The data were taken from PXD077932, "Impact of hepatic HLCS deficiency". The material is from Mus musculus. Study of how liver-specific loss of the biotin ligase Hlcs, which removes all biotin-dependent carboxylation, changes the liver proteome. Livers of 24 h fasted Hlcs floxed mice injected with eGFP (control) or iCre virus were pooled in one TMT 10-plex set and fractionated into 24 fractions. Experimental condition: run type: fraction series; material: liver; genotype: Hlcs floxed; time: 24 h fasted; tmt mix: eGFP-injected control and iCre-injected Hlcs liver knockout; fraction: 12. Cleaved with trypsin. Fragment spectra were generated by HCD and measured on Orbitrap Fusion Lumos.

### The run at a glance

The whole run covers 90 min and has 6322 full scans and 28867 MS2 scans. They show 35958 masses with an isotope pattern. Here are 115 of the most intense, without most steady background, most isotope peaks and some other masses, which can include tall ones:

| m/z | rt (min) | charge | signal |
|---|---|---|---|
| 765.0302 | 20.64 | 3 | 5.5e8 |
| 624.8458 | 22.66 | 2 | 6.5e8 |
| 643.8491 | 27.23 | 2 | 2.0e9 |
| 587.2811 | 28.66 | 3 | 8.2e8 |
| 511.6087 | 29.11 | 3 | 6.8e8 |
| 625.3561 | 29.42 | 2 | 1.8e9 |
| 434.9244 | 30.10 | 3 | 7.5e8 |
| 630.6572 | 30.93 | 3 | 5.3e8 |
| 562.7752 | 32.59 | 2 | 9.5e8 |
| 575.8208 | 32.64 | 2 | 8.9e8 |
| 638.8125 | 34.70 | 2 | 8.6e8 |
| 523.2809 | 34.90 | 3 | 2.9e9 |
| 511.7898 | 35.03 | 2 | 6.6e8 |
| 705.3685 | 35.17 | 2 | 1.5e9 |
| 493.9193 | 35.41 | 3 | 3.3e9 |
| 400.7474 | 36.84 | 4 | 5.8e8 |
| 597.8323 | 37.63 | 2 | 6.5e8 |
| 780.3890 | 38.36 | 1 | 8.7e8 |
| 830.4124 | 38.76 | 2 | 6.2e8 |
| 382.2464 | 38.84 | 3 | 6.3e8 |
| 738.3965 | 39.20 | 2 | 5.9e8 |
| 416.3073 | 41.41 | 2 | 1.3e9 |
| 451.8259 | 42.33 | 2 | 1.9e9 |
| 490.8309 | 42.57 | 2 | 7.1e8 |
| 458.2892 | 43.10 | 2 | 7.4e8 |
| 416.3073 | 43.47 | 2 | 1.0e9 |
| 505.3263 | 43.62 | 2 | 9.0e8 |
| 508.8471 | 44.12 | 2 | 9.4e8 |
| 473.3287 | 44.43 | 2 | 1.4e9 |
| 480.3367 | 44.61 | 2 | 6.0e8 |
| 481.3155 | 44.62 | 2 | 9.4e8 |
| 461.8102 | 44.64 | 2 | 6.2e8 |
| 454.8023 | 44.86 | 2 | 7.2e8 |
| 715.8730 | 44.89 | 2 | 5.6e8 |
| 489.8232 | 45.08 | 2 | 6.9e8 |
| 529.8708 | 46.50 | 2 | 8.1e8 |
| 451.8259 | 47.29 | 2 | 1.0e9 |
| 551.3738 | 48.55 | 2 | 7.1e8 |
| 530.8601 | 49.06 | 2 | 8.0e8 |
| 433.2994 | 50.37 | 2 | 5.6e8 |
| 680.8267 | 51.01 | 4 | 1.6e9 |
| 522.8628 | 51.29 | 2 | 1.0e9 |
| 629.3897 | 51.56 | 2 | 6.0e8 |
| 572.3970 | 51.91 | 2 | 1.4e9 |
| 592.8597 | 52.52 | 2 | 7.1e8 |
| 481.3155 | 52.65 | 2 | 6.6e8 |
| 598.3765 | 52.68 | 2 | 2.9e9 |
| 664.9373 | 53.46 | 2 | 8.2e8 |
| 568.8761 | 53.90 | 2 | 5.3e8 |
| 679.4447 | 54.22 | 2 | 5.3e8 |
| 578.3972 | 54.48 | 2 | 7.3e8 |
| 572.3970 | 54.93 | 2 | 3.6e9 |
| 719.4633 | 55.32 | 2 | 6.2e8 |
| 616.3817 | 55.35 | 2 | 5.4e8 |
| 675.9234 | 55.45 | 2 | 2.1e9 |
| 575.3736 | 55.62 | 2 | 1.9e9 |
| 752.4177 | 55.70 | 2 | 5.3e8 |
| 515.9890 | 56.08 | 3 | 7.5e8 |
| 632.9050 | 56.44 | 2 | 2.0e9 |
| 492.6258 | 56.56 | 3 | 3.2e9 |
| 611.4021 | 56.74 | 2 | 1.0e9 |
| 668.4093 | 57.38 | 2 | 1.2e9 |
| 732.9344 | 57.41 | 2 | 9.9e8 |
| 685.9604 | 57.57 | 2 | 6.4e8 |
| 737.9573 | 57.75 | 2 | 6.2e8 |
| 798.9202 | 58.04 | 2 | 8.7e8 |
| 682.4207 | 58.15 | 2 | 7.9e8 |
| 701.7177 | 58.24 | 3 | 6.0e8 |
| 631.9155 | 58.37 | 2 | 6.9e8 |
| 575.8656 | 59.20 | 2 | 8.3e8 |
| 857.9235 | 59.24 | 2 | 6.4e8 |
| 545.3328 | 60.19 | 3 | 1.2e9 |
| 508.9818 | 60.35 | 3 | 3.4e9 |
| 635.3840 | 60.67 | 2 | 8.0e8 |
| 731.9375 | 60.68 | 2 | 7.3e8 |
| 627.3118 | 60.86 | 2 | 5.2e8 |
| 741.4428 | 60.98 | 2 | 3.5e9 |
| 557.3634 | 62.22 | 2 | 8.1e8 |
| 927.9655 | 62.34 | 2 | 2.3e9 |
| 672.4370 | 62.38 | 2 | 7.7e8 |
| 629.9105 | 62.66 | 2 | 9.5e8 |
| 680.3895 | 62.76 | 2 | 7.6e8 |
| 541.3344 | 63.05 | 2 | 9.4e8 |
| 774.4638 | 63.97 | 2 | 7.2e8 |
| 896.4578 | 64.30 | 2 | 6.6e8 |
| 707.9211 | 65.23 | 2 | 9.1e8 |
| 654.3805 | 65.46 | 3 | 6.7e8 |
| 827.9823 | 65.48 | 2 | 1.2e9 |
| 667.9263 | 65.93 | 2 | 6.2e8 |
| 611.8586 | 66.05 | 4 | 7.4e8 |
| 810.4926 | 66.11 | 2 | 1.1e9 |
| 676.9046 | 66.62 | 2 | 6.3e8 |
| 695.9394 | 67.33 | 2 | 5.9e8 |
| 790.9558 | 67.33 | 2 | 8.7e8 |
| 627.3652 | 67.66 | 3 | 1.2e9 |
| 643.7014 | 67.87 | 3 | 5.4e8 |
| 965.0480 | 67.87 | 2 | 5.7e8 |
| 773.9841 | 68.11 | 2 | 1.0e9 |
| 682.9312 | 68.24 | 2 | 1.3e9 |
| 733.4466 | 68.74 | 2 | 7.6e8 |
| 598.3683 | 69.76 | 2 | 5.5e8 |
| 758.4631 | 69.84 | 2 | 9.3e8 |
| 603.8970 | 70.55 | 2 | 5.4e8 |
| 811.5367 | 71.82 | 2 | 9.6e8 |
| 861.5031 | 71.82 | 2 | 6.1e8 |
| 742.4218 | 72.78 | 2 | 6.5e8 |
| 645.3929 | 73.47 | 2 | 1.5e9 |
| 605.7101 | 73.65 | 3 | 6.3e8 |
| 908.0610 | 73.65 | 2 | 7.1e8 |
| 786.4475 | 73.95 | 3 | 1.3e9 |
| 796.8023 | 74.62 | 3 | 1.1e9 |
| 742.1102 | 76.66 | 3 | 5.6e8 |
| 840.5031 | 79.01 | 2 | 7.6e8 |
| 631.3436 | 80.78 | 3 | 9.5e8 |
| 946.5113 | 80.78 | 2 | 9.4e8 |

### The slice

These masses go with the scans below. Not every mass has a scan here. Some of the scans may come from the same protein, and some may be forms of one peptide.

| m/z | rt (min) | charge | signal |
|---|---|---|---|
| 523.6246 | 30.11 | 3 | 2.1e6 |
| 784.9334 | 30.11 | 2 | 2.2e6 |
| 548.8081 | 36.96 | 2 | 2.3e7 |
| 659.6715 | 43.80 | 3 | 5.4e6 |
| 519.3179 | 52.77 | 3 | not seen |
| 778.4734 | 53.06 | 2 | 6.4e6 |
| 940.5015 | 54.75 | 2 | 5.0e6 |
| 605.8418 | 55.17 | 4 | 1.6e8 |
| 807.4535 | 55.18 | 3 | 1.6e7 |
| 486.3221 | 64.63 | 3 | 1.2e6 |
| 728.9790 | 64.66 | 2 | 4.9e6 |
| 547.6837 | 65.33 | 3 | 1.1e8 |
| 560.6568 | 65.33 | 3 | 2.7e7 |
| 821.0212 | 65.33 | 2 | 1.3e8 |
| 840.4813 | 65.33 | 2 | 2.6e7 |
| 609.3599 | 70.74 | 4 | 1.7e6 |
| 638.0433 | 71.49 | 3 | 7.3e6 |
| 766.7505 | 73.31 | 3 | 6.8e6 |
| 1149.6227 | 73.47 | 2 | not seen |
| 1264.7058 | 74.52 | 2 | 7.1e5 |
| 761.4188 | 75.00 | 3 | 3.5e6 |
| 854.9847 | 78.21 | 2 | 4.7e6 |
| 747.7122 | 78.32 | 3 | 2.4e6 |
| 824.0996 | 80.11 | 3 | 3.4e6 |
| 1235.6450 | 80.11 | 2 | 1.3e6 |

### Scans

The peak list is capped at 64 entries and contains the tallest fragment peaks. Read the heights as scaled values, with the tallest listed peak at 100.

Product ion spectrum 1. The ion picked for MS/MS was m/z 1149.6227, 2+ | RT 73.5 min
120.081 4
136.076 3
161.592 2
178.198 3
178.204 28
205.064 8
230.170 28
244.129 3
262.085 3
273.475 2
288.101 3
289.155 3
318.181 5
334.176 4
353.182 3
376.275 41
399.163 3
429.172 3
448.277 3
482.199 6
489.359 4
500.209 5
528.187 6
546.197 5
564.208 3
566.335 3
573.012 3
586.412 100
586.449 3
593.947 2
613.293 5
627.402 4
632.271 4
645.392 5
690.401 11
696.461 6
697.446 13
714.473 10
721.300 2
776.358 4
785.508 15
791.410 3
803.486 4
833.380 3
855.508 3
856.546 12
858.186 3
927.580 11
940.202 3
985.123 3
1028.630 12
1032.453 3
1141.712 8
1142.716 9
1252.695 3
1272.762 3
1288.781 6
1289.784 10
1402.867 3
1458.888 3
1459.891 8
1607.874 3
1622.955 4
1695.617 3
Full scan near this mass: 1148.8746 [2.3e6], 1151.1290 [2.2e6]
Fragment annotation: {"120.081": "F immonium", "136.076": "Y immonium", "205.064": "b2+", "230.170": "intact tag", "244.129": "int(TAA)", "262.085": "b3+", "318.181": "int(GLF)", "334.176": "int(LYG)", "376.275": "y1+", "429.172": "b6-CH4SO+", "489.359": "y2+", "500.209": "b7-CH4SO+", "546.197": "b7-H2O+", "564.208": "b7+", "586.412": "y3+", "613.293": "b8-CH4SO+", "696.461": "y4-H2O+", "697.446": "y4-NH3+", "714.473": "y4+", "776.358": "b9-CH4SO+", "785.508": "y5+", "833.380": "b10-CH4SO+", "856.546": "y6+", "927.580": "y7+", "1028.630": "y8+", "1141.712": "y9+", "1142.716": "y9+ 13C", "1288.781": "y10+", "1458.888": "y12+"}
Peptide call: M[+15.9949]GGSSGALYGLFLTAAAQPLK[+229.1629]
P(correct): 0.99
Other contenders: n/a

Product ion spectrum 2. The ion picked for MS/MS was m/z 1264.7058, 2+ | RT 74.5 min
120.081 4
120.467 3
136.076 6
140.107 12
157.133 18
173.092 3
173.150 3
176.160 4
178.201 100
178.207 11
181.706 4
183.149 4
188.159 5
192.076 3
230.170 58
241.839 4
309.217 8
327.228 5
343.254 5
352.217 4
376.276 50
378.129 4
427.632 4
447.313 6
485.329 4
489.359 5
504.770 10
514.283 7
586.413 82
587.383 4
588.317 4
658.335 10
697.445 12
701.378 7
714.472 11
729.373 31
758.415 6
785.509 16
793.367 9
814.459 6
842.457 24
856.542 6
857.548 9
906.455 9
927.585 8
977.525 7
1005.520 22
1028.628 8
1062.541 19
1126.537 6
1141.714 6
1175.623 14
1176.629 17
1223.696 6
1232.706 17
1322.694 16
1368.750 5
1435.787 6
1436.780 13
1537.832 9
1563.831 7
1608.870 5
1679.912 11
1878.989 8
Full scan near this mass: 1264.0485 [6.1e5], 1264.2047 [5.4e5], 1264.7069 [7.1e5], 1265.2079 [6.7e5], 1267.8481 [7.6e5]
Fragment annotation: {"120.081": "F immonium", "136.076": "Y immonium", "230.170": "intact tag", "376.276": "y1+", "489.359": "y2+", "514.283": "b4-CH4SO+", "586.413": "y3+", "658.335": "b6-CH4SO+", "697.445": "y4-NH3+", "714.472": "y4+", "729.373": "b7-CH4SO+", "785.509": "y5+", "793.367": "b7+", "842.457": "b8-CH4SO+", "856.542": "y6+", "857.548": "y6+ 13C", "906.455": "b8+", "927.585": "y7+", "1005.520": "b9-CH4SO+", "1028.628": "y8+", "1062.541": "b10-CH4SO+", "1126.537": "b10+", "1141.714": "y9+", "1175.623": "b11-CH4SO+", "1176.629": "b11-CH4SO+ 13C", "1322.694": "b12-CH4SO+", "1435.787": "b13-CH4SO+", "1436.780": "b13-CH4SO+ 13C"}
Peptide call: [+229.1629]-M[+15.9949]GGSSGALYGLFLTAAAQPLK[+229.1629] with an M+1 precursor
P(correct): 0.99
Other contenders: n/a

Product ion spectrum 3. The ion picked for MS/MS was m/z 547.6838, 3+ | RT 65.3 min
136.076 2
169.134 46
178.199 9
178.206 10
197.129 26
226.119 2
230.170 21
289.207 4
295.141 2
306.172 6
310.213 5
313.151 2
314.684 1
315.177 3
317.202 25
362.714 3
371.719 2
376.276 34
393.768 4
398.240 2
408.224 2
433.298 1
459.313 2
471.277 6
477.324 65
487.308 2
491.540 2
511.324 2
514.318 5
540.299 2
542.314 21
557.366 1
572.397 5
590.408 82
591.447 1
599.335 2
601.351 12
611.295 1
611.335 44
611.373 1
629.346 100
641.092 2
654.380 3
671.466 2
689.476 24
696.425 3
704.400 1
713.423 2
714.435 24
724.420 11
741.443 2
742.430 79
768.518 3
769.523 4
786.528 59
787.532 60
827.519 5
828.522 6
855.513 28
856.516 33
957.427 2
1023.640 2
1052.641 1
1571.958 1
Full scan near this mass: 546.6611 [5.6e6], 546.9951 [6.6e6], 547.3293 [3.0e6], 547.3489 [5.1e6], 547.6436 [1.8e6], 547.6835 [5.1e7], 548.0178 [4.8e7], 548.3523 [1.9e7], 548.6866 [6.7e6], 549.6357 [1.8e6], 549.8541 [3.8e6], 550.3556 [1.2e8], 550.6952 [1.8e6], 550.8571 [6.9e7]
Fragment annotation: {"169.134": "int(PV-CO)", "197.129": "int(PV)", "226.119": "int(PGA)", "230.170": "intact tag", "289.207": "a1+", "310.213": "int(LPV)", "313.151": "int(PGAS)", "317.202": "b1+", "376.276": "y1+", "393.768": "y5++", "459.313": "y2-H2O+", "471.277": "b3+", "477.324": "y2+", "514.318": "a4+", "542.314": "b4+", "572.397": "y3-H2O+", "590.408": "y3+", "601.351": "a5+", "611.335": "b5-H2O+", "629.346": "b5+", "671.466": "y4-H2O+", "689.476": "y4+", "714.435": "a6+", "724.420": "b6-H2O+", "742.430": "b6+", "768.518": "y5-H2O+", "786.528": "y5+", "787.532": "y5+ 13C", "827.519": "a7+", "855.513": "b7+"}
Peptide call: [+229.1629]-SPGASLLPVLTK[+229.1629]
P(correct): 0.99
Other contenders: n/a

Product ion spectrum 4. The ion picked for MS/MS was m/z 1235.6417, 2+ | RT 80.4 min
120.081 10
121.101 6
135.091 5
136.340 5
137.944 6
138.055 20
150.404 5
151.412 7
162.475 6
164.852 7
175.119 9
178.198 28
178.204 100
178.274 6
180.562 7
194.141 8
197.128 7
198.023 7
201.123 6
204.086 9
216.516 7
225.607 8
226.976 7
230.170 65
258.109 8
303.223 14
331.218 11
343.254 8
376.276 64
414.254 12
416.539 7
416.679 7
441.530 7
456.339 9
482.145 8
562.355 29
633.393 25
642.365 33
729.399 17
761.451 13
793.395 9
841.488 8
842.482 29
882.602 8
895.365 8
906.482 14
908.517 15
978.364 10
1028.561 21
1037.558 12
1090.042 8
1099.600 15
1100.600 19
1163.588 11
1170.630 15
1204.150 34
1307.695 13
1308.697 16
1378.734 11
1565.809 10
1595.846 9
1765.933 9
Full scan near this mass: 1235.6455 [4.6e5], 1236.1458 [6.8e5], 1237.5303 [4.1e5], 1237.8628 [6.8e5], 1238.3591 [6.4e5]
Fragment annotation: {"120.081": "F immonium", "230.170": "intact tag", "303.223": "a1+", "331.218": "b1+", "376.276": "y1+", "414.254": "b2-CH4SO+", "562.355": "y2+", "633.393": "y3+", "642.365": "b4-CH4SO+", "729.399": "b5-CH4SO+", "761.451": "y4+", "793.395": "b5+", "842.482": "b6-CH4SO+", "906.482": "b6+", "908.517": "y5+", "1028.561": "b7-CH4SO+", "1037.558": "y6+", "1099.600": "b8-CH4SO+", "1100.600": "b8-CH4SO+ 13C", "1163.588": "b8+", "1170.630": "b9-CH4SO+", "1307.695": "y9+", "1308.697": "y9+ 13C", "1378.734": "y10+"}
Peptide call: [+229.1629]-TM[+15.9949]LDSLWAAAQEFQAWK[+229.1629]
P(correct): 0.99
Other contenders: n/a

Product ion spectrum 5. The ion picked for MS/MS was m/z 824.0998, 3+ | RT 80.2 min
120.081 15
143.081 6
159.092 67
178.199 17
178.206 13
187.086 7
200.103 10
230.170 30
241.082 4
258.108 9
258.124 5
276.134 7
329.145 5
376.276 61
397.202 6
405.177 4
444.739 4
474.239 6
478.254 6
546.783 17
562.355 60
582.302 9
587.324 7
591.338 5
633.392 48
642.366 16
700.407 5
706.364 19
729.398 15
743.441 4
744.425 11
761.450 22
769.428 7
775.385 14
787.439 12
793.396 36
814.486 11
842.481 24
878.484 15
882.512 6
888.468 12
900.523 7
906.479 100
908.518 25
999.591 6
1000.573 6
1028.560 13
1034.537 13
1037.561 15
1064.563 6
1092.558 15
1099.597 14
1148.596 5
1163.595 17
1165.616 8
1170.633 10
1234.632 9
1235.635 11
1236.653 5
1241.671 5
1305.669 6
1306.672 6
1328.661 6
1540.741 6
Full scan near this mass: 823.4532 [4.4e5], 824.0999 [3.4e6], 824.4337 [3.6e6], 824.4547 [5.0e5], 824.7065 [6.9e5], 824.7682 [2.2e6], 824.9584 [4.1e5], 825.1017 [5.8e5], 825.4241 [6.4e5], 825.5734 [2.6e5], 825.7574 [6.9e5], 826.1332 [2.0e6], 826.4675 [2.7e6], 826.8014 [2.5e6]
Same neutral mass as scan 4, in a different charge state and at about the same time. The peaks in common include scan 4's b6+, b8+, y1+, y2+, y3+, y4+, y5+ and y6+.
Fragment annotation: {"120.081": "F immonium", "143.081": "int(AA)", "159.092": "W immonium", "200.103": "int(AQ)", "230.170": "intact tag", "258.108": "int(QE)", "258.124": "int(WA)", "276.134": "int(FQ)", "329.145": "int(AQE)", "376.276": "y1+", "405.177": "int(QEF)", "478.254": "b2+", "562.355": "y2+", "591.338": "b3+", "633.392": "y3+", "642.366": "b4-CH4SO+", "706.364": "b4+", "729.398": "b5-CH4SO+", "743.441": "y4-H2O+", "744.425": "y4-NH3+", "761.450": "y4+", "775.385": "b5-H2O+", "793.396": "b5+", "842.481": "b6-CH4SO+", "878.484": "a6+", "888.468": "b6-H2O+", "906.479": "b6+", "908.518": "y5+", "1028.560": "b7-CH4SO+", "1037.561": "y6+", "1064.563": "a7+", "1092.558": "b7+", "1099.597": "b8-CH4SO+", "1148.596": "y7-NH3+", "1163.595": "b8+", "1165.616": "y7+", "1170.633": "b9-CH4SO+", "1234.632": "b9+", "1235.635": "b9+ 13C", "1236.653": "y8+", "1241.671": "b10-CH4SO+", "1305.669": "b10+", "1306.672": "b10+ 13C"}
Peptide call: [+229.1629]-TM[+15.9949]LDSLWAAAQEFQAWK[+229.1629]
P(correct): 0.99
Other contenders: n/a

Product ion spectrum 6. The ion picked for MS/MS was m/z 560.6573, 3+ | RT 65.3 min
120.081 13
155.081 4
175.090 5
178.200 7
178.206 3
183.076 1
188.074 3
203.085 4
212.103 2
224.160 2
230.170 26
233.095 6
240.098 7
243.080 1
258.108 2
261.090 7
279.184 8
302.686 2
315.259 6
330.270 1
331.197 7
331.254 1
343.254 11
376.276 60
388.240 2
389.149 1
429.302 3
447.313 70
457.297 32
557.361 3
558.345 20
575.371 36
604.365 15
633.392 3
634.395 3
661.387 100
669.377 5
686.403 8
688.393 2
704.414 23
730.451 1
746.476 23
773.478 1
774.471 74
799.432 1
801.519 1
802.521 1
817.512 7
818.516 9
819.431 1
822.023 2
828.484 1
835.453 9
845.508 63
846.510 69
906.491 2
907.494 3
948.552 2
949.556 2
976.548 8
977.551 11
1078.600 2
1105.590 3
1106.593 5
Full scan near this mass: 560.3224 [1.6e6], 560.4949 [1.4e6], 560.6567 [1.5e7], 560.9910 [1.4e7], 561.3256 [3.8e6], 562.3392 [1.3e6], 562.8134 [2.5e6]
Fragment annotation: {"120.081": "F immonium", "175.090": "int(AM-CO)", "203.085": "int(AM)", "224.160": "y2++", "230.170": "intact tag", "233.095": "int(ME-CO)", "240.098": "int(EQ-H2O)", "243.080": "int(ME-H2O)", "258.108": "int(EQ)", "261.090": "int(ME)", "315.259": "a1+", "343.254": "b1+", "376.276": "y1+", "389.149": "int(MEQ)", "429.302": "a2+", "447.313": "y2+", "457.297": "b2+", "557.361": "y3-H2O+", "558.345": "y3-NH3+", "575.371": "y3+", "604.365": "b3+", "633.392": "a4+", "661.387": "b4+", "686.403": "y4-H2O+", "704.414": "y4+", "746.476": "a5+", "774.471": "b5+", "817.512": "a6+", "828.484": "b6-NH3+", "835.453": "y5+", "845.508": "b6+", "906.491": "y6+", "948.552": "a7+", "949.556": "a7+ 13C", "976.548": "b7+", "1105.590": "b8+"}
Peptide call: [+229.1629]-LNFGLAMEQAK[+229.1629]
P(correct): 0.99
Other contenders: n/a

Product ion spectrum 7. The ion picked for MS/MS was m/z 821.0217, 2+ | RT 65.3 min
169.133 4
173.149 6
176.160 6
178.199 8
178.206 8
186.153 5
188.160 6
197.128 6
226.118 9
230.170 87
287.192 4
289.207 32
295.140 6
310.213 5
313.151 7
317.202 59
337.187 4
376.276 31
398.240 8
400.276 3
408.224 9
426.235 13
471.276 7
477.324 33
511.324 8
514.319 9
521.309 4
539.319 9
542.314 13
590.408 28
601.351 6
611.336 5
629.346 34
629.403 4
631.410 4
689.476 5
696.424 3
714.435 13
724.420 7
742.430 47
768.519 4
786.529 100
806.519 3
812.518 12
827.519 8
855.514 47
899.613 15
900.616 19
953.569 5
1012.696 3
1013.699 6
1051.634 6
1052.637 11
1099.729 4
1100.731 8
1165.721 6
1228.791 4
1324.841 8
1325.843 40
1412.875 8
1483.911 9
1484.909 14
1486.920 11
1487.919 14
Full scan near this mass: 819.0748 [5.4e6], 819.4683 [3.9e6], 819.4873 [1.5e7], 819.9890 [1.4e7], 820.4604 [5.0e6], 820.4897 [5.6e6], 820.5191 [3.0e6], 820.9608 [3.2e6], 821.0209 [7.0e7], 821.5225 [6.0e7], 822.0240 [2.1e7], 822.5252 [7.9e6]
Same neutral mass as scan 3, in a different charge state and at about the same time. Recurring here: that scan's b5+, b6+, b7+, y1+, y2+, y3+, y4+ and y5+.
Fragment annotation: {"169.133": "int(PV-CO)", "197.128": "int(PV)", "226.118": "int(PGA)", "230.170": "intact tag", "289.207": "a1+", "310.213": "int(LPV)", "313.151": "int(PGAS)", "317.202": "b1+", "376.276": "y1+", "426.235": "int(PGASL)", "471.276": "b3+", "477.324": "y2+", "514.319": "a4+", "539.319": "int(PGASLL)", "542.314": "b4+", "590.408": "y3+", "601.351": "a5+", "611.336": "b5-H2O+", "629.346": "b5+", "689.476": "y4+", "714.435": "a6+", "724.420": "b6-H2O+", "742.430": "b6+", "768.519": "y5-H2O+", "786.529": "y5+", "827.519": "a7+", "855.514": "b7+", "899.613": "y6+", "1012.696": "y7+", "1051.634": "b9+", "1099.729": "y8+", "1324.841": "y11+"}
Peptide call: [+229.1629]-SPGASLLPVLTK[+229.1629]
P(correct): 0.99
Other contenders: n/a

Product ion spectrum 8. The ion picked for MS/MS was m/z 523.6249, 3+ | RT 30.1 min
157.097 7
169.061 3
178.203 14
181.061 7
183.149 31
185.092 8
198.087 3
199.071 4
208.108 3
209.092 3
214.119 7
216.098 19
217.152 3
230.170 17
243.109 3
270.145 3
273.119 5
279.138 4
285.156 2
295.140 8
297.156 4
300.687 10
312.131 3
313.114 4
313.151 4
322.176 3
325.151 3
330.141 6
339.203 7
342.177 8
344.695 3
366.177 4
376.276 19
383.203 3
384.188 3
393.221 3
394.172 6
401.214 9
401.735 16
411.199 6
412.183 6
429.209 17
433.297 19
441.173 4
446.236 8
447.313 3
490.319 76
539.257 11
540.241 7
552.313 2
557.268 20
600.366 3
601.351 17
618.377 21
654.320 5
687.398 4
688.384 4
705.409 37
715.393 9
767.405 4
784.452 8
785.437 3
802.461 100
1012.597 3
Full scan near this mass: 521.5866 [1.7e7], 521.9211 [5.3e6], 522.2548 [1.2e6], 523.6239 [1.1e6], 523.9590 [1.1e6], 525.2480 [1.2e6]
Fragment annotation: {"157.097": "int(GV)", "185.092": "int(PS)", "198.087": "b2-H2O+", "199.071": "b2-NH3+", "214.119": "int(GGV)", "216.098": "b2+", "217.152": "y2++", "230.170": "intact tag", "243.109": "int(QGG)", "273.119": "b3+", "285.156": "int(GVQ)", "295.140": "int(PSQ-H2O)", "312.131": "b4-H2O+", "313.114": "b4-NH3+", "313.151": "int(PSQ)", "330.141": "b4+", "339.203": "int(QPI)", "342.177": "int(QGGV)", "344.695": "y5-NH3++", "376.276": "y1+", "393.221": "y6-NH3++", "401.214": "a5+", "401.735": "y6++", "411.199": "b5-H2O+", "412.183": "b5-NH3+", "429.209": "b5+", "433.297": "y2+", "490.319": "y3+", "539.257": "b6-H2O+", "540.241": "b6-NH3+", "557.268": "b6+", "600.366": "y4-H2O+", "601.351": "y4-NH3+", "618.377": "y4+", "654.320": "b7+", "687.398": "y5-H2O+", "688.384": "y5-NH3+", "705.409": "y5+", "767.405": "b8+", "784.452": "y6-H2O+", "785.437": "y6-NH3+", "802.461": "y6+", "1012.597": "y8+"}
Peptide call: SQGGVQPIPSQGGK[+229.1629]
P(correct): 0.99
Other contenders: n/a

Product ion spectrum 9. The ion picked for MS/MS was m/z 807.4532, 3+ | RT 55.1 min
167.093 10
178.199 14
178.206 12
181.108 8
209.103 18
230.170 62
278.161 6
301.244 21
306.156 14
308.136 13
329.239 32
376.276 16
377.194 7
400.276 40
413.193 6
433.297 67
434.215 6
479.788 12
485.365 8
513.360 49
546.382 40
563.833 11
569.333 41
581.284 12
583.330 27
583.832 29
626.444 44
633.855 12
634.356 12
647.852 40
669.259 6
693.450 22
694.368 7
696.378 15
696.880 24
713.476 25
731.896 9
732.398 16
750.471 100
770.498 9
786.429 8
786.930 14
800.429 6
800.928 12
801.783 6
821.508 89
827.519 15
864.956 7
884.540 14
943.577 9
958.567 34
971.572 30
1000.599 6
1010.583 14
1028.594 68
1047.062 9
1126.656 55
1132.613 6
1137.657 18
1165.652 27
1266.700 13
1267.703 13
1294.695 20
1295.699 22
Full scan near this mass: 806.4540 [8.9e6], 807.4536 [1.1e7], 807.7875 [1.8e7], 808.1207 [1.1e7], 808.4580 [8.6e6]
Fragment annotation: {"181.108": "int(AH-CO)", "209.103": "int(AH)", "230.170": "intact tag", "301.244": "a1+", "306.156": "int(PAH)", "329.239": "b1+", "376.276": "y1+", "377.194": "int(PAHA)", "400.276": "b2+", "413.193": "int(HAGF)", "433.297": "y2+", "434.215": "int(PAHAG)", "479.788": "y7++", "485.365": "a3+", "513.360": "b3+", "546.382": "y3+", "563.833": "y9++", "581.284": "int(PAHAGF)", "583.330": "b11++", "583.832": "b11++ 13C", "626.444": "b4+", "647.852": "b12++", "693.450": "y4+", "696.378": "b13++", "696.880": "y11++", "713.476": "b5+", "731.896": "b14++", "750.471": "y5+", "770.498": "b6+", "800.429": "b15++", "800.928": "b15++ 13C", "801.783": "p-NH3+++", "821.508": "y6+", "827.519": "b7+", "884.540": "b8+", "943.577": "a9+", "958.567": "y7+", "971.572": "b9+", "1000.599": "a10+", "1010.583": "b10-H2O+", "1028.594": "b10+", "1126.656": "y9+", "1137.657": "a11+", "1165.652": "b11+", "1266.700": "a12+", "1267.703": "a12+ 13C", "1294.695": "b12+", "1295.699": "b12+ 13C"}
Peptide call: [+229.1629]-VALLSGGGSGHEPAHAGFIGK[+229.1629]
P(correct): 0.99
Other contenders: n/a

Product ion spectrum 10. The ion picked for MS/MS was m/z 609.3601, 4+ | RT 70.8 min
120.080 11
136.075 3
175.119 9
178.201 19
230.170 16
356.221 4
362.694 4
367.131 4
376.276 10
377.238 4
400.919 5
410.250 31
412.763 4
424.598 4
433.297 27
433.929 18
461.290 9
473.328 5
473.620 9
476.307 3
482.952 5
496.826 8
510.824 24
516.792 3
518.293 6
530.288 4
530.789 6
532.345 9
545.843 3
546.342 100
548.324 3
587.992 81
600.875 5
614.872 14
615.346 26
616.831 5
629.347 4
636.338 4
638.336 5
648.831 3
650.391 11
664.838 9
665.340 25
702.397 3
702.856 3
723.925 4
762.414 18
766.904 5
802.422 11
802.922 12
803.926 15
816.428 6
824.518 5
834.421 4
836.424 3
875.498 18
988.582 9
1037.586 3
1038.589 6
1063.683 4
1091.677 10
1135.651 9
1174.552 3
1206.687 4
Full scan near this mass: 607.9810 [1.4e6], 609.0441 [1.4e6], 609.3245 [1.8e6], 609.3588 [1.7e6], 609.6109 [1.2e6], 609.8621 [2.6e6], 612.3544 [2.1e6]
Fragment annotation: {"120.080": "F immonium", "175.119": "y1+", "230.170": "intact tag", "356.221": "b4++", "410.250": "b9+++", "412.763": "b5++", "433.929": "b10+++", "461.290": "b6++", "482.952": "b11+++", "510.824": "b7++", "518.293": "y4+", "546.342": "b8++", "614.872": "b9++", "615.346": "y5+", "650.391": "b10++", "723.925": "b11++", "762.414": "y6+", "824.518": "b5+", "875.498": "y7+", "988.582": "y8+", "1063.683": "a8+", "1091.677": "b8+", "1135.651": "y9+", "1206.687": "y10+"}
Peptide call: [+229.1629]-RVPELPVAHAFLLFPTIER
P(correct): 0.99
Other contenders: n/a

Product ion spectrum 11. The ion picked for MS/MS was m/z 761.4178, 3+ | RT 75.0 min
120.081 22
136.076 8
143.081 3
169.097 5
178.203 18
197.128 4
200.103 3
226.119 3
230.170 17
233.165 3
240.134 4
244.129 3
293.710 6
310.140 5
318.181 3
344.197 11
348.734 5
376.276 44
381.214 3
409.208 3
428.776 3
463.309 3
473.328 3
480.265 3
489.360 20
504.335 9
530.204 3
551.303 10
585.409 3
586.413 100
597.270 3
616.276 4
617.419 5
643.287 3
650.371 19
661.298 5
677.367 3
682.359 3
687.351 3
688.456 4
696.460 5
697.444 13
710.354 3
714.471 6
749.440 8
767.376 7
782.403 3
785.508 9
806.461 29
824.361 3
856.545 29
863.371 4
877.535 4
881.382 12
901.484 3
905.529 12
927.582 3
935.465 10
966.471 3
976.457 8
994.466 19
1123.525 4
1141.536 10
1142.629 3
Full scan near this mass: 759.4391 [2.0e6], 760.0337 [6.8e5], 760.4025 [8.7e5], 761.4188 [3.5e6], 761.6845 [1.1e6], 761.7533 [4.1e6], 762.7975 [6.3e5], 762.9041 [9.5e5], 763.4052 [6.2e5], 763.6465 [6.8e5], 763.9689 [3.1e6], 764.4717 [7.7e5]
Compared with scan 1, this peptide measures about 16.00 Da lighter. Shared peaks include that scan's y1+, y2+, y3+, y4+, y5+, y6+ and y7+.
Fragment annotation: {"120.081": "F immonium", "136.076": "Y immonium", "143.081": "int(AA)", "200.103": "int(AQ)", "226.119": "int(QP)", "230.170": "intact tag", "244.129": "int(TAA)", "293.710": "y3++", "318.181": "int(GLF)", "376.276": "y1+", "428.776": "y6++", "489.360": "y2+", "530.204": "b7-H2O+", "586.413": "y3+", "643.287": "b8-H2O+", "661.298": "b8+", "696.460": "y4-H2O+", "697.444": "y4-NH3+", "714.471": "y4+", "785.508": "y5+", "824.361": "b9+", "856.545": "y6+", "863.371": "b10-H2O+", "881.382": "b10+", "927.582": "y7+", "966.471": "a11+", "976.457": "b11-H2O+", "994.466": "b11+", "1123.525": "b12-H2O+", "1141.536": "b12+"}
Peptide call: MGGSSGALYGLFLTAAAQPLK[+229.1629]
P(correct): 0.99
Other contenders: n/a

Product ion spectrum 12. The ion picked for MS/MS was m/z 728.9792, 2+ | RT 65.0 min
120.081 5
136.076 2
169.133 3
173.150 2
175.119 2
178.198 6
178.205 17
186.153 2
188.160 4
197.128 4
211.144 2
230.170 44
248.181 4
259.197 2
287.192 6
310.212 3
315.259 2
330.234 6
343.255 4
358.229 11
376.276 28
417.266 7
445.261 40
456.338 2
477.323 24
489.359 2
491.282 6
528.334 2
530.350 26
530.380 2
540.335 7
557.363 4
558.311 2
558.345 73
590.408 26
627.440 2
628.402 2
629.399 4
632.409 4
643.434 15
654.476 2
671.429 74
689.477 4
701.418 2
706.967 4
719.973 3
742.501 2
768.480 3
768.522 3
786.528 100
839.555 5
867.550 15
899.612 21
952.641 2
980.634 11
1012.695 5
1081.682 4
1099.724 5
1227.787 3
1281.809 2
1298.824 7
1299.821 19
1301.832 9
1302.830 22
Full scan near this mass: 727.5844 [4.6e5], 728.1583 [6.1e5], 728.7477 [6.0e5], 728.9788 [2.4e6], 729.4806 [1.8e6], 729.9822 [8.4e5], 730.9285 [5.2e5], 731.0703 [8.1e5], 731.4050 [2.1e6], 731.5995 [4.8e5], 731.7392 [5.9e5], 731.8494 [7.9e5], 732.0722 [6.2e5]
Against scan 7, the neutral mass is about 184.09 Da lighter. The peaks in common include that scan's y1+, y2+, y3+, y4+, y5+, y6+, y7+ and y8+. Moved by the same mass: that scan's b3+ to 287.192 (b1+ here), b4+ to 358.229 (b2+ here), b5+ to 445.261 (b3+ here), b6+ to 558.345 (b4+ here), b7+ to 671.429 (b5+ here).
Fragment annotation: {"169.133": "int(PV-CO)", "197.128": "int(PV)", "211.144": "int(LP)", "230.170": "intact tag", "259.197": "a1+", "287.192": "b1+", "310.212": "int(LPV)", "330.234": "a2+", "358.229": "b2+", "376.276": "y1+", "417.266": "a3+", "445.261": "b3+", "477.323": "y2+", "530.350": "a4+", "540.335": "b4-H2O+", "558.345": "b4+", "590.408": "y3+", "643.434": "a5+", "671.429": "b5+", "689.477": "y4+", "719.973": "p-H2O++", "768.480": "b6+", "768.522": "y5-H2O+", "786.528": "y5+", "839.555": "a7+", "867.550": "b7+", "899.612": "y6+", "952.641": "a8+", "980.634": "b8+", "1012.695": "y7+", "1081.682": "b9+", "1099.724": "y8+"}
Peptide call: [+229.1629]-GASLLPVLTK[+229.1629]
P(correct): 0.99
Other contenders: n/a

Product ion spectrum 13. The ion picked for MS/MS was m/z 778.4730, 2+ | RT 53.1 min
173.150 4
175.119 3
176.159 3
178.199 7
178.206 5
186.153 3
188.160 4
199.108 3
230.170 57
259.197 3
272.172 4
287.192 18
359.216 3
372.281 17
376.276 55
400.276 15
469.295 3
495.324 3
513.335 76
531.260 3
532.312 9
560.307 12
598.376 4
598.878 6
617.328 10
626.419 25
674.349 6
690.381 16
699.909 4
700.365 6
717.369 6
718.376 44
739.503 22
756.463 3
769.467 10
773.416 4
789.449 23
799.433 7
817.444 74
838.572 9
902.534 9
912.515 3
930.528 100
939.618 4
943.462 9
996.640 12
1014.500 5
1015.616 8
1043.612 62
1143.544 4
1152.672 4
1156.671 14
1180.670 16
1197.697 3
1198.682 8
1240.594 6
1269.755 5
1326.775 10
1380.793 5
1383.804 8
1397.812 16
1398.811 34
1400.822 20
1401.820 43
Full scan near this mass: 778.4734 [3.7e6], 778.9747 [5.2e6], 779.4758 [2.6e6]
Fragment annotation: {"230.170": "intact tag", "259.197": "a1+", "287.192": "b1+", "372.281": "a2+", "376.276": "y1+", "400.276": "b2+", "495.324": "y2-H2O+", "513.335": "y2+", "532.312": "a3+", "560.307": "b3+", "617.328": "b4+", "626.419": "y3+", "690.381": "a5+", "700.365": "b5-H2O+", "718.376": "b5+", "739.503": "y4+", "769.467": "p-H2O++", "789.449": "a6+", "799.433": "b6-H2O+", "817.444": "b6+", "838.572": "y5+", "902.534": "a7+", "912.515": "b7-H2O+", "930.528": "b7+", "939.618": "y6+", "996.640": "y7+", "1015.616": "a8+", "1043.612": "b8+", "1152.672": "a9+", "1156.671": "y8+", "1180.670": "b9+", "1269.755": "y9+"}
Peptide call: [+229.1629]-GLC[+57.0215]GTVLIHK[+229.1629]
P(correct): 0.99
Other contenders: n/a

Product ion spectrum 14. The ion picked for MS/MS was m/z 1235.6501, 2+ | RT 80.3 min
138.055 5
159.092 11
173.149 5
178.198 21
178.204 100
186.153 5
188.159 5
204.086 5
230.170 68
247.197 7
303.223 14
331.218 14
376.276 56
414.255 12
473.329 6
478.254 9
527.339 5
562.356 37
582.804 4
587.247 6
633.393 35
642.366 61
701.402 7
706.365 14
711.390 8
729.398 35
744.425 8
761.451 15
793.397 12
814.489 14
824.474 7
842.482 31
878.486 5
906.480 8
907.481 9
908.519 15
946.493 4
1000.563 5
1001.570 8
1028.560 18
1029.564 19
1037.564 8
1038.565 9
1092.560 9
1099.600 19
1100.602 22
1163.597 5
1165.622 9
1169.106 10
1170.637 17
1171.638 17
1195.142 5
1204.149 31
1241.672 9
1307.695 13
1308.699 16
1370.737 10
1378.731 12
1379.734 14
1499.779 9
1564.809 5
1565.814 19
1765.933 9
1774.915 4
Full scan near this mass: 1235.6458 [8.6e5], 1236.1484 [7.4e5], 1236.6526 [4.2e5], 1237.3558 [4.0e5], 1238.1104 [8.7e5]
The same neutral mass as scan 5, in a different charge state and at about the same time. Shared peaks include that scan's b8+, y1+, y2+, y3+, y4+, y5+, y6+ and y7+.
Fragment annotation: {"159.092": "W immonium", "230.170": "intact tag", "303.223": "a1+", "331.218": "b1+", "376.276": "y1+", "414.255": "b2-CH4SO+", "478.254": "b2+", "527.339": "b3-CH4SO+", "562.356": "y2+", "633.393": "y3+", "642.366": "b4-CH4SO+", "706.365": "b4+", "729.398": "b5-CH4SO+", "744.425": "y4-NH3+", "761.451": "y4+", "793.397": "b5+", "842.482": "b6-CH4SO+", "878.486": "a6+", "906.480": "b6+", "908.519": "y5+", "1028.560": "b7-CH4SO+", "1029.564": "b7-CH4SO+ 13C", "1037.564": "y6+", "1038.565": "y6+ 13C", "1092.560": "b7+", "1099.600": "b8-CH4SO+", "1100.602": "b8-CH4SO+ 13C", "1163.597": "b8+", "1165.622": "y7+", "1170.637": "b9-CH4SO+", "1171.638": "b9-CH4SO+ 13C", "1241.672": "b10-CH4SO+", "1307.695": "y9+", "1308.699": "y9+ 13C", "1378.731": "y10+", "1379.734": "y10+ 13C", "1564.809": "y11+"}
Peptide call: [+229.1629]-TM[+15.9949]LDSLWAAAQEFQAWK[+229.1629]
P(correct): 0.99
Other contenders: n/a

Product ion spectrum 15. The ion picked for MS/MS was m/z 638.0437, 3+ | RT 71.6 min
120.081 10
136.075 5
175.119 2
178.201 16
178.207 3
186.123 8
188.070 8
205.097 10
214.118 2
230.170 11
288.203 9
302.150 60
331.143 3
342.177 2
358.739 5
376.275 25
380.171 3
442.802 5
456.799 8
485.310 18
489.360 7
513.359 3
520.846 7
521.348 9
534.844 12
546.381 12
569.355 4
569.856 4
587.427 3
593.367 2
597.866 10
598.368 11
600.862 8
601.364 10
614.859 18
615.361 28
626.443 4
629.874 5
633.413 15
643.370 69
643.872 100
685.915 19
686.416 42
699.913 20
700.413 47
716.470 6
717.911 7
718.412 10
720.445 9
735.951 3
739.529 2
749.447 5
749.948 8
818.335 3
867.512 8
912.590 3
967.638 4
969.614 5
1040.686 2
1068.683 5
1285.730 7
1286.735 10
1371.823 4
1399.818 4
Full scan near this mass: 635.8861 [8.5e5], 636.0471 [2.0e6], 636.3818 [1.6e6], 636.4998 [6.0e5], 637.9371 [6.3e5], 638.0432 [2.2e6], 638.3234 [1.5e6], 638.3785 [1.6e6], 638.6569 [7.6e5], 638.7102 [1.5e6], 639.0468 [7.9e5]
Fragment annotation: none made
Peptide call: no confident match

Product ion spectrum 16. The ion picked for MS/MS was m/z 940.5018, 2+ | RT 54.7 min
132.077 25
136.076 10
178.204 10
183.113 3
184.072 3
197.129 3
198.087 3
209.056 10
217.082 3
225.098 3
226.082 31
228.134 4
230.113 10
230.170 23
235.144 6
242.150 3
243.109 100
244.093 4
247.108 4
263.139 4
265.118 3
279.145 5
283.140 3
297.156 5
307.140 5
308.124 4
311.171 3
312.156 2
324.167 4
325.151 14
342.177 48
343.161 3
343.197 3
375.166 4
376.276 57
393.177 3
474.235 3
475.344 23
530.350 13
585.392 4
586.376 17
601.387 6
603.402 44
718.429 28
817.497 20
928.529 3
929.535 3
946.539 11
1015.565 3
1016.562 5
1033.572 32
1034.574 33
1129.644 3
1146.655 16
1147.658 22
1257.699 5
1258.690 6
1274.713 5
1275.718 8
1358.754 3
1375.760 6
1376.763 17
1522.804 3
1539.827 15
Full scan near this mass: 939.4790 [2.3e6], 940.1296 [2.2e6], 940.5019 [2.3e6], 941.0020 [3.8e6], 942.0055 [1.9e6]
Fragment annotation: {"136.076": "Y immonium", "217.082": "int(SE)", "225.098": "b2-H2O+", "226.082": "b2-NH3+", "228.134": "int(QV)", "230.113": "int(TQ)", "230.170": "intact tag", "235.144": "int(VY-CO)", "242.150": "int(QL)", "243.109": "b2+", "244.093": "int(DQ)", "247.108": "int(YT-H2O)", "263.139": "int(VY)", "265.118": "int(YT)", "324.167": "b3-H2O+", "325.151": "b3-NH3+", "342.177": "b3+", "343.161": "int(VDQ)", "343.197": "int(TQL)", "375.166": "int(YTQ-H2O)", "376.276": "y1+", "393.177": "int(YTQ)", "475.344": "y2+", "585.392": "y3-H2O+", "586.376": "y3-NH3+", "603.402": "y3+", "718.429": "y4+", "817.497": "y5+", "928.529": "y6-H2O+", "929.535": "y6-H2O+ 13C", "946.539": "y6+", "1015.565": "y7-H2O+", "1033.572": "y7+", "1034.574": "y7+ 13C", "1146.655": "y8+", "1257.699": "y9-NH3+", "1274.713": "y9+", "1375.760": "y10+"}
Peptide call: NQVYTQLSEVDQVK[+229.1629]
P(correct): 0.99
Other contenders: n/a

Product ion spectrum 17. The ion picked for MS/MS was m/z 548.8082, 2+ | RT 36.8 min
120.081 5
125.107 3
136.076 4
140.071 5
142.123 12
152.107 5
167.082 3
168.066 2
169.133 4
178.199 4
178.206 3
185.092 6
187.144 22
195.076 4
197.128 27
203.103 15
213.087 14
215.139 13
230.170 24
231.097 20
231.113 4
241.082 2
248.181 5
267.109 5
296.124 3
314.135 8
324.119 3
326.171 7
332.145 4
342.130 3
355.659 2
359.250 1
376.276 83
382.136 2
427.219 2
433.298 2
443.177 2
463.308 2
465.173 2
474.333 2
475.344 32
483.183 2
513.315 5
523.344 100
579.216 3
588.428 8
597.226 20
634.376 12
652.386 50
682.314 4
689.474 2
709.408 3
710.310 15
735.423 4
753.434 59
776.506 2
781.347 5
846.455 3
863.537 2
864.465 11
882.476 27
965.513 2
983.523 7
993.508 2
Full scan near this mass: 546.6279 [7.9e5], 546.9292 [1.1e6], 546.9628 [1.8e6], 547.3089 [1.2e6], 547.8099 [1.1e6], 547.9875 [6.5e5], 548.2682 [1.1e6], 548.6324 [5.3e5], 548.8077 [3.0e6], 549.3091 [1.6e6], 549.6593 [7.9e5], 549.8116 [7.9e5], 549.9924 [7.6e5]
Fragment annotation: {"120.081": "F immonium", "187.144": "a2+", "197.128": "b2-H2O+", "203.103": "int(TE-CO)", "213.087": "int(TE-H2O)", "215.139": "b2+", "230.170": "intact tag", "231.097": "int(TE)", "314.135": "int(TET-H2O)", "326.171": "b3-H2O+", "332.145": "int(TET)", "359.250": "y1-NH3+", "376.276": "y1+", "427.219": "b4-H2O+", "523.344": "y2+", "634.376": "y3-H2O+", "652.386": "y3+", "735.423": "y4-H2O+", "753.434": "y4+", "864.465": "y5-H2O+", "882.476": "y5+", "965.513": "y6-H2O+", "983.523": "y6+"}
Peptide call: LTETEFK[+229.1629]
P(correct): 0.99
Other contenders: n/a

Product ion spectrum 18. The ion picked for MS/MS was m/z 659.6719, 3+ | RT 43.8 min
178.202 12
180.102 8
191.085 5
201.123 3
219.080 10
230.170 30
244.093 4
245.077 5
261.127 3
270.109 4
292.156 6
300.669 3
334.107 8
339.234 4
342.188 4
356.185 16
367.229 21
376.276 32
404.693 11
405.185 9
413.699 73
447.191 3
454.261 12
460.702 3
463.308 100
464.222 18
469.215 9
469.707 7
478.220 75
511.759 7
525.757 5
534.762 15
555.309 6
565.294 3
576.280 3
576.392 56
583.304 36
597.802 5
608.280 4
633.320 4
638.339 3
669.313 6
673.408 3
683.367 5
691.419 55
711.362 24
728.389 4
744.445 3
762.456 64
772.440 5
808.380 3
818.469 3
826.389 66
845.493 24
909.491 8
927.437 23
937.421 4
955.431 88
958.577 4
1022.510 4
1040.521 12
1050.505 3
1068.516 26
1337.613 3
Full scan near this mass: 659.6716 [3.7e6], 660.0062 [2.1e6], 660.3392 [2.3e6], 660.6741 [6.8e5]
Fragment annotation: {"191.085": "int(M[+15.9949]A-CO)", "201.123": "int(IS)", "219.080": "int(M[+15.9949]A)", "230.170": "intact tag", "244.093": "int(QD)", "245.077": "int(DE)", "261.127": "int(LM[+15.9949])", "292.156": "b3++", "334.107": "int(M[+15.9949]AD)", "339.234": "a1+", "356.185": "b4++", "367.229": "b1+", "376.276": "y1+", "404.693": "b5-H2O++", "405.185": "b5-NH3++", "413.699": "b5++", "447.191": "int(LM[+15.9949]AD)", "454.261": "b2+", "463.308": "y2+", "469.215": "b6-H2O++", "469.707": "b6-NH3++", "478.220": "b6++", "525.757": "b7-H2O++", "534.762": "b7++", "555.309": "a3+", "565.294": "b3-H2O+", "576.392": "y3+", "583.304": "b3+", "608.280": "b8++", "638.339": "p-CH4SO+++", "673.408": "y4-H2O+", "683.367": "a4+", "691.419": "y4+", "711.362": "b4+", "744.445": "y5-H2O+", "762.456": "y5+", "808.380": "b5-H2O+", "826.389": "b5+", "845.493": "y6-CH4SO+", "909.491": "y6+", "927.437": "a6+", "937.421": "b6-H2O+", "955.431": "b6+", "958.577": "y7-CH4SO+", "1040.521": "a7+", "1050.505": "b7-H2O+", "1068.516": "b7+", "1337.613": "b10-CH4SO+"}
Peptide call: [+229.1629]-HSEQDELM[+15.9949]ADISK[+229.1629]
P(correct): 0.99
Other contenders: n/a

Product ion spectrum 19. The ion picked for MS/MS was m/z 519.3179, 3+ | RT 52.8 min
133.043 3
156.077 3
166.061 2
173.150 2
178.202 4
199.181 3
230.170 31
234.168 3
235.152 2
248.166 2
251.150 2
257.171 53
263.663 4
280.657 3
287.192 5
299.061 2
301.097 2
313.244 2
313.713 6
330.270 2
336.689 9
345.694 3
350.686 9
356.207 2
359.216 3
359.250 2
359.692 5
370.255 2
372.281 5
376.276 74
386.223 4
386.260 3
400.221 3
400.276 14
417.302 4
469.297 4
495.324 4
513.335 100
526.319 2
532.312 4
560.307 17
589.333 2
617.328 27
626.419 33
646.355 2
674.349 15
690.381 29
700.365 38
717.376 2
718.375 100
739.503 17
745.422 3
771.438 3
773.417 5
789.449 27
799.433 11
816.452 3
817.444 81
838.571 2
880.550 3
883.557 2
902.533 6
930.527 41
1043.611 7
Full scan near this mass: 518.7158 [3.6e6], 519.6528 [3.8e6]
Same neutral mass as scan 13, at another charge and at about the same time. The peaks in common include scan 13's b6+, b7+, b8+, y1+, y2+, y3+, y4+ and y5+.
Fragment annotation: {"133.043": "C(cam) immonium", "230.170": "intact tag", "251.150": "int(IH)", "257.171": "y2++", "287.192": "b1+", "313.713": "y3++", "359.250": "y1-NH3+", "370.255": "y4++", "372.281": "a2+", "376.276": "y1+", "400.276": "b2+", "495.324": "y2-H2O+", "513.335": "y2+", "532.312": "a3+", "560.307": "b3+", "589.333": "a4+", "617.328": "b4+", "626.419": "y3+", "690.381": "a5+", "700.365": "b5-H2O+", "718.375": "b5+", "739.503": "y4+", "789.449": "a6+", "799.433": "b6-H2O+", "817.444": "b6+", "838.571": "y5+", "902.533": "a7+", "930.527": "b7+", "1043.611": "b8+"}
Peptide call: [+229.1629]-GLC[+57.0215]GTVLIHK[+229.1629]
P(correct): 0.99
Other contenders: n/a

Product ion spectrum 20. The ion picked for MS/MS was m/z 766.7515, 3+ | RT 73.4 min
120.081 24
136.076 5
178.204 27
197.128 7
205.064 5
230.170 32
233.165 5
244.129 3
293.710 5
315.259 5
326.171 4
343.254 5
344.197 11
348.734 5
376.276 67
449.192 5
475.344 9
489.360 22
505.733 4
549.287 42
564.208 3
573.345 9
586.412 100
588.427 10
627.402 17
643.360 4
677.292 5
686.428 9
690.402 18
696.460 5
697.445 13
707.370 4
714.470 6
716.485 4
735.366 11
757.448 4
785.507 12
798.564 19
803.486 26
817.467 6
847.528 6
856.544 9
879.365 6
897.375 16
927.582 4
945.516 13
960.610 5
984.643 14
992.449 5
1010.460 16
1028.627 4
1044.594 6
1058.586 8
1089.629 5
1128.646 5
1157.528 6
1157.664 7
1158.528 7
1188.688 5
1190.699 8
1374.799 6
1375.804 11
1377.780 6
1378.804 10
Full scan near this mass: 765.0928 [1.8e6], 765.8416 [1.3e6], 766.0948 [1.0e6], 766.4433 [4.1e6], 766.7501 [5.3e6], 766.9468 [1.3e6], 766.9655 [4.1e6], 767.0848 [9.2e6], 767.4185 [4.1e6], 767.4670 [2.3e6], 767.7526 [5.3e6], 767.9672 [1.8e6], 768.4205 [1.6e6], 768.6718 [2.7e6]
Same neutral mass as scan 1, at another charge and at about the same time. Recurring here: that scan's y1+, y2+, y3+, y4+, y5+, y6+, y7+ and y8+.
Fragment annotation: {"120.081": "F immonium", "136.076": "Y immonium", "205.064": "b2+", "230.170": "intact tag", "244.129": "int(TAA)", "293.710": "y3++", "376.276": "y1+", "489.360": "y2+", "564.208": "b7+", "586.412": "y3+", "677.292": "b8+", "696.460": "y4-H2O+", "697.445": "y4-NH3+", "714.470": "y4+", "785.507": "y5+", "856.544": "y6+", "879.365": "b10-H2O+", "897.375": "b10+", "927.582": "y7+", "992.449": "b11-H2O+", "1010.460": "b11+", "1028.627": "y8+", "1157.528": "b12+", "1158.528": "b12+ 13C"}
Peptide call: M[+15.9949]GGSSGALYGLFLTAAAQPLK[+229.1629]
P(correct): 0.99
Other contenders: n/a

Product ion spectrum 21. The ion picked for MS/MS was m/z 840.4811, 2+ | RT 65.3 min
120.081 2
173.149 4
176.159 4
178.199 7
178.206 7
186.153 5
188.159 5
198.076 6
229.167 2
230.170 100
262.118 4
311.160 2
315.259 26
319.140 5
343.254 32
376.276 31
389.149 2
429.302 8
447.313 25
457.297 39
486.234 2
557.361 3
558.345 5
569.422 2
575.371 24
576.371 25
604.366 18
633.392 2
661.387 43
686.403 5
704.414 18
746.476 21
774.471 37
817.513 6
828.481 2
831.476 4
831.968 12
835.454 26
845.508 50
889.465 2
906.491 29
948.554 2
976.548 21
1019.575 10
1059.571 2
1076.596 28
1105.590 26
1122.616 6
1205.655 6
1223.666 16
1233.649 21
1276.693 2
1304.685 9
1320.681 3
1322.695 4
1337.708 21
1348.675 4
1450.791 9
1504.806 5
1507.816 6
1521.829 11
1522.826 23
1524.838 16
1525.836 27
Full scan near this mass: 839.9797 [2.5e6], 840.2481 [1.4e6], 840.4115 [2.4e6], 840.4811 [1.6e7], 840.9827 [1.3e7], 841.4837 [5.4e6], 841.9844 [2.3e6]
The same neutral mass as scan 6, at another charge and at about the same time. Shared peaks include scan 6's b7+, b8+, y1+, y2+, y3+, y4+, y5+ and y6+.
Fragment annotation: {"120.081": "F immonium", "230.170": "intact tag", "262.118": "int(NF)", "315.259": "a1+", "319.140": "int(NFG)", "343.254": "b1+", "376.276": "y1+", "389.149": "int(MEQ)", "429.302": "a2+", "447.313": "y2+", "457.297": "b2+", "557.361": "y3-H2O+", "558.345": "y3-NH3+", "575.371": "y3+", "576.371": "a3+", "604.366": "b3+", "633.392": "a4+", "661.387": "b4+", "686.403": "y4-H2O+", "704.414": "y4+", "746.476": "a5+", "774.471": "b5+", "817.513": "a6+", "828.481": "b6-NH3+", "831.476": "p-H2O++", "831.968": "p-NH3++", "835.454": "y5+", "845.508": "b6+", "889.465": "y6-NH3+", "906.491": "y6+", "948.554": "a7+", "976.548": "b7+", "1019.575": "y7+", "1059.571": "y8-NH3+", "1076.596": "y8+", "1105.590": "b8+", "1205.655": "y9-H2O+", "1223.666": "y9+", "1233.649": "b9+", "1276.693": "a10+", "1304.685": "b10+", "1320.681": "y10-NH3+", "1337.708": "y10+"}
Peptide call: [+229.1629]-LNFGLAMEQAK[+229.1629]
P(correct): 0.99
Other contenders: n/a

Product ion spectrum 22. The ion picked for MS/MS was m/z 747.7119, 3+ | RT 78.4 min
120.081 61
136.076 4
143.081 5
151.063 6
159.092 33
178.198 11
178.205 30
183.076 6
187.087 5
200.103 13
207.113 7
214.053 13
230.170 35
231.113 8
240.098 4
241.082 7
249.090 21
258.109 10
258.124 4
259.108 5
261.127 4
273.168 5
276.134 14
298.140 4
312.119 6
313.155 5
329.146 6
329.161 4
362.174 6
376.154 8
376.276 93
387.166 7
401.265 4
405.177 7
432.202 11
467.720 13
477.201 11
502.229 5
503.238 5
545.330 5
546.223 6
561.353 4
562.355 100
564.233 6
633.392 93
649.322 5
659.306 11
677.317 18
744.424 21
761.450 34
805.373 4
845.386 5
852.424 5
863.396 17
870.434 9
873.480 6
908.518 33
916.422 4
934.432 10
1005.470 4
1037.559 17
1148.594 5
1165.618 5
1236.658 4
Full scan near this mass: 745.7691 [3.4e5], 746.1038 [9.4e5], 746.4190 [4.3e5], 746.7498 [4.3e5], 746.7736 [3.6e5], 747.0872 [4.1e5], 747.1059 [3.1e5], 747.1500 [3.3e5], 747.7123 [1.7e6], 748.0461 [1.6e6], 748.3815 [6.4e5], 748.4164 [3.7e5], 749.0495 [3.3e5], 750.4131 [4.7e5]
Relative to scan 4, the neutral mass is about 229.15 Da lighter. Recurring here: that scan's y1+, y2+, y3+, y4+, y5+ and y6+. Moved by the same mass: that scan's b5+ to 564.233, b6+ to 677.317, b8+ to 934.432.
Fragment annotation: {"120.081": "F immonium", "143.081": "int(AA)", "159.092": "W immonium", "200.103": "int(AQ)", "230.170": "intact tag", "240.098": "int(QE-H2O)", "249.090": "b2+", "258.109": "int(QE)", "258.124": "int(WA)", "261.127": "int(M[+15.9949]L)", "273.168": "y2-NH3++", "276.134": "int(FQ)", "329.146": "int(AQE)", "329.161": "int(WAA)", "362.174": "b3+", "376.154": "int(M[+15.9949]LD)", "376.276": "y1+", "387.166": "int(QEF-H2O)", "405.177": "int(QEF)", "477.201": "b4+", "502.229": "int(DSLW)", "545.330": "y2-NH3+", "546.223": "b5-H2O+", "562.355": "y2+", "564.233": "b5+", "633.392": "y3+", "649.322": "a6+", "659.306": "b6-H2O+", "677.317": "b6+", "744.424": "y4-NH3+", "761.450": "y4+", "845.386": "b7-H2O+", "863.396": "b7+", "870.434": "b8-CH4SO+", "908.518": "y5+", "916.422": "b8-H2O+", "934.432": "b8+", "1005.470": "b9+", "1037.559": "y6+", "1148.594": "y7-NH3+", "1165.618": "y7+", "1236.658": "y8+"}
Peptide call: TM[+15.9949]LDSLWAAAQEFQAWK[+229.1629]
P(correct): 0.99
Other contenders: n/a

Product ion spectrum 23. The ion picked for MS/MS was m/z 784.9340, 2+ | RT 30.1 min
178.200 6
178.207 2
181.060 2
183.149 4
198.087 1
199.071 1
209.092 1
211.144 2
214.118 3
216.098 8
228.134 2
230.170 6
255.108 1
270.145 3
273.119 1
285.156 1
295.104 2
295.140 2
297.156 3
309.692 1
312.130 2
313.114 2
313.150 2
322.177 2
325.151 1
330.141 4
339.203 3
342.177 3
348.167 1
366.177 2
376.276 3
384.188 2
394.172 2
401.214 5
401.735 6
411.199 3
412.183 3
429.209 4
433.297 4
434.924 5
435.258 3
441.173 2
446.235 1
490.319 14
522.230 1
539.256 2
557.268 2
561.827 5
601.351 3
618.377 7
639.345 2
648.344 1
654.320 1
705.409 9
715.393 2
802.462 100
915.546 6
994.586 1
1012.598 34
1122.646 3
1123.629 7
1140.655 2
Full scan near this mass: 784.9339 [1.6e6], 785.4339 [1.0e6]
The same neutral mass as scan 8, in a different charge state and at about the same time. Shared peaks include scan 8's b7+, y1+, y2+, y3+, y4+, y5+, y6+ and y8+.
Fragment annotation: {"183.149": "int(PI-CO)", "198.087": "b2-H2O+", "199.071": "b2-NH3+", "211.144": "int(PI)", "214.118": "int(GGV)", "216.098": "b2+", "228.134": "int(VQ)", "230.170": "intact tag", "255.108": "b3-H2O+", "273.119": "b3+", "285.156": "int(GVQ)", "295.140": "int(PSQ-H2O)", "312.130": "b4-H2O+", "313.114": "b4-NH3+", "313.150": "int(PSQ)", "330.141": "b4+", "339.203": "int(QPI)", "342.177": "int(QGGV)", "376.276": "y1+", "401.214": "a5+", "411.199": "b5-H2O+", "412.183": "b5-NH3+", "429.209": "b5+", "433.297": "y2+", "490.319": "y3+", "539.256": "b6-H2O+", "557.268": "b6+", "561.827": "y9-H2O++", "601.351": "y4-NH3+", "618.377": "y4+", "654.320": "b7+", "705.409": "y5+", "802.462": "y6+", "915.546": "y7+", "994.586": "y8-H2O+", "1012.598": "y8+", "1122.646": "y9-H2O+", "1123.629": "y9-NH3+", "1140.655": "y9+"}
Peptide call: SQGGVQPIPSQGGK[+229.1629]
P(correct): 0.99
Other contenders: n/a

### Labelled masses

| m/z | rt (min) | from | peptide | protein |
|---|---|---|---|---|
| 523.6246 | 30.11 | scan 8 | SQGGVQPIPSQGGK[+229.1629] | FAM120A |
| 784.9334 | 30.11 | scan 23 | SQGGVQPIPSQGGK[+229.1629] | FAM120A |
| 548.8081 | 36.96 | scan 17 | LTETEFK[+229.1629] | Mia2 |
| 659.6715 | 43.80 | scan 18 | [+229.1629]-HSEQDELM[+15.9949]ADISK[+229.1629] | Mia2 |
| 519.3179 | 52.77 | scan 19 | [+229.1629]-GLC[+57.0215]GTVLIHK[+229.1629] | Tkfc |
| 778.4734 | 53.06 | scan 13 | [+229.1629]-GLC[+57.0215]GTVLIHK[+229.1629] | Tkfc |
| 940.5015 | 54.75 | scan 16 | NQVYTQLSEVDQVK[+229.1629] | Mia2 |
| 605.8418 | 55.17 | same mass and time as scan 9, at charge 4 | [+229.1629]-VALLSGGGSGHEPAHAGFIGK[+229.1629] | Tkfc |
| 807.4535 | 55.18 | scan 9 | [+229.1629]-VALLSGGGSGHEPAHAGFIGK[+229.1629] | Tkfc |
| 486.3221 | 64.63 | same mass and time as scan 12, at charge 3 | [+229.1629]-GASLLPVLTK[+229.1629] | Tkfc |
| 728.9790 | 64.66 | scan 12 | [+229.1629]-GASLLPVLTK[+229.1629] | Tkfc |
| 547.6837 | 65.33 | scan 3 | [+229.1629]-SPGASLLPVLTK[+229.1629] | Tkfc |
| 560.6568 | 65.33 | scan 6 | [+229.1629]-LNFGLAMEQAK[+229.1629] | Tkfc |
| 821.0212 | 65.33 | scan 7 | [+229.1629]-SPGASLLPVLTK[+229.1629] | Tkfc |
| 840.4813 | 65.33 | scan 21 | [+229.1629]-LNFGLAMEQAK[+229.1629] | Tkfc |
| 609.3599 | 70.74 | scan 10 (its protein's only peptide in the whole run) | [+229.1629]-RVPELPVAHAFLLFPTIER | Ldah (rests on one peptide) |
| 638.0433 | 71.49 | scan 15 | no label | - |
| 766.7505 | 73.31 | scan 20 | M[+15.9949]GGSSGALYGLFLTAAAQPLK[+229.1629] | Tkfc |
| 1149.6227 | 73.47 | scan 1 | M[+15.9949]GGSSGALYGLFLTAAAQPLK[+229.1629] | Tkfc |
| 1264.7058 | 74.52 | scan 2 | [+229.1629]-M[+15.9949]GGSSGALYGLFLTAAAQPLK[+229.1629] with an M+1 precursor | Tkfc |
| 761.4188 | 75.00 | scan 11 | MGGSSGALYGLFLTAAAQPLK[+229.1629] | Tkfc |
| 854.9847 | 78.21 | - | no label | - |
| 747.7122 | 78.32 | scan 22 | TM[+15.9949]LDSLWAAAQEFQAWK[+229.1629] | Tkfc |
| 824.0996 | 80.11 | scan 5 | [+229.1629]-TM[+15.9949]LDSLWAAAQEFQAWK[+229.1629] | Tkfc |
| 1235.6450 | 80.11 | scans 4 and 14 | [+229.1629]-TM[+15.9949]LDSLWAAAQEFQAWK[+229.1629] | Tkfc |

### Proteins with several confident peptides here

- Scans 1, 2, 3, 4, 5, 6, 7, 9, 11, 12, 13, 14, 19, 20, 21 and 22: 7 peptides of Triokinase/FMN cyclase (Tkfc, Q8VC30). These scans cover residues 49-69, 116-126, 153-162, 443-463 and 494-522 of its 578 residues.
- Scans 16, 17 and 18: 3 peptides of Melanoma inhibitory activity protein 2 (Mia2, Q91ZV0). These scans cover residues 756-768, 929-942 and 1083-1089 of its 1396 residues.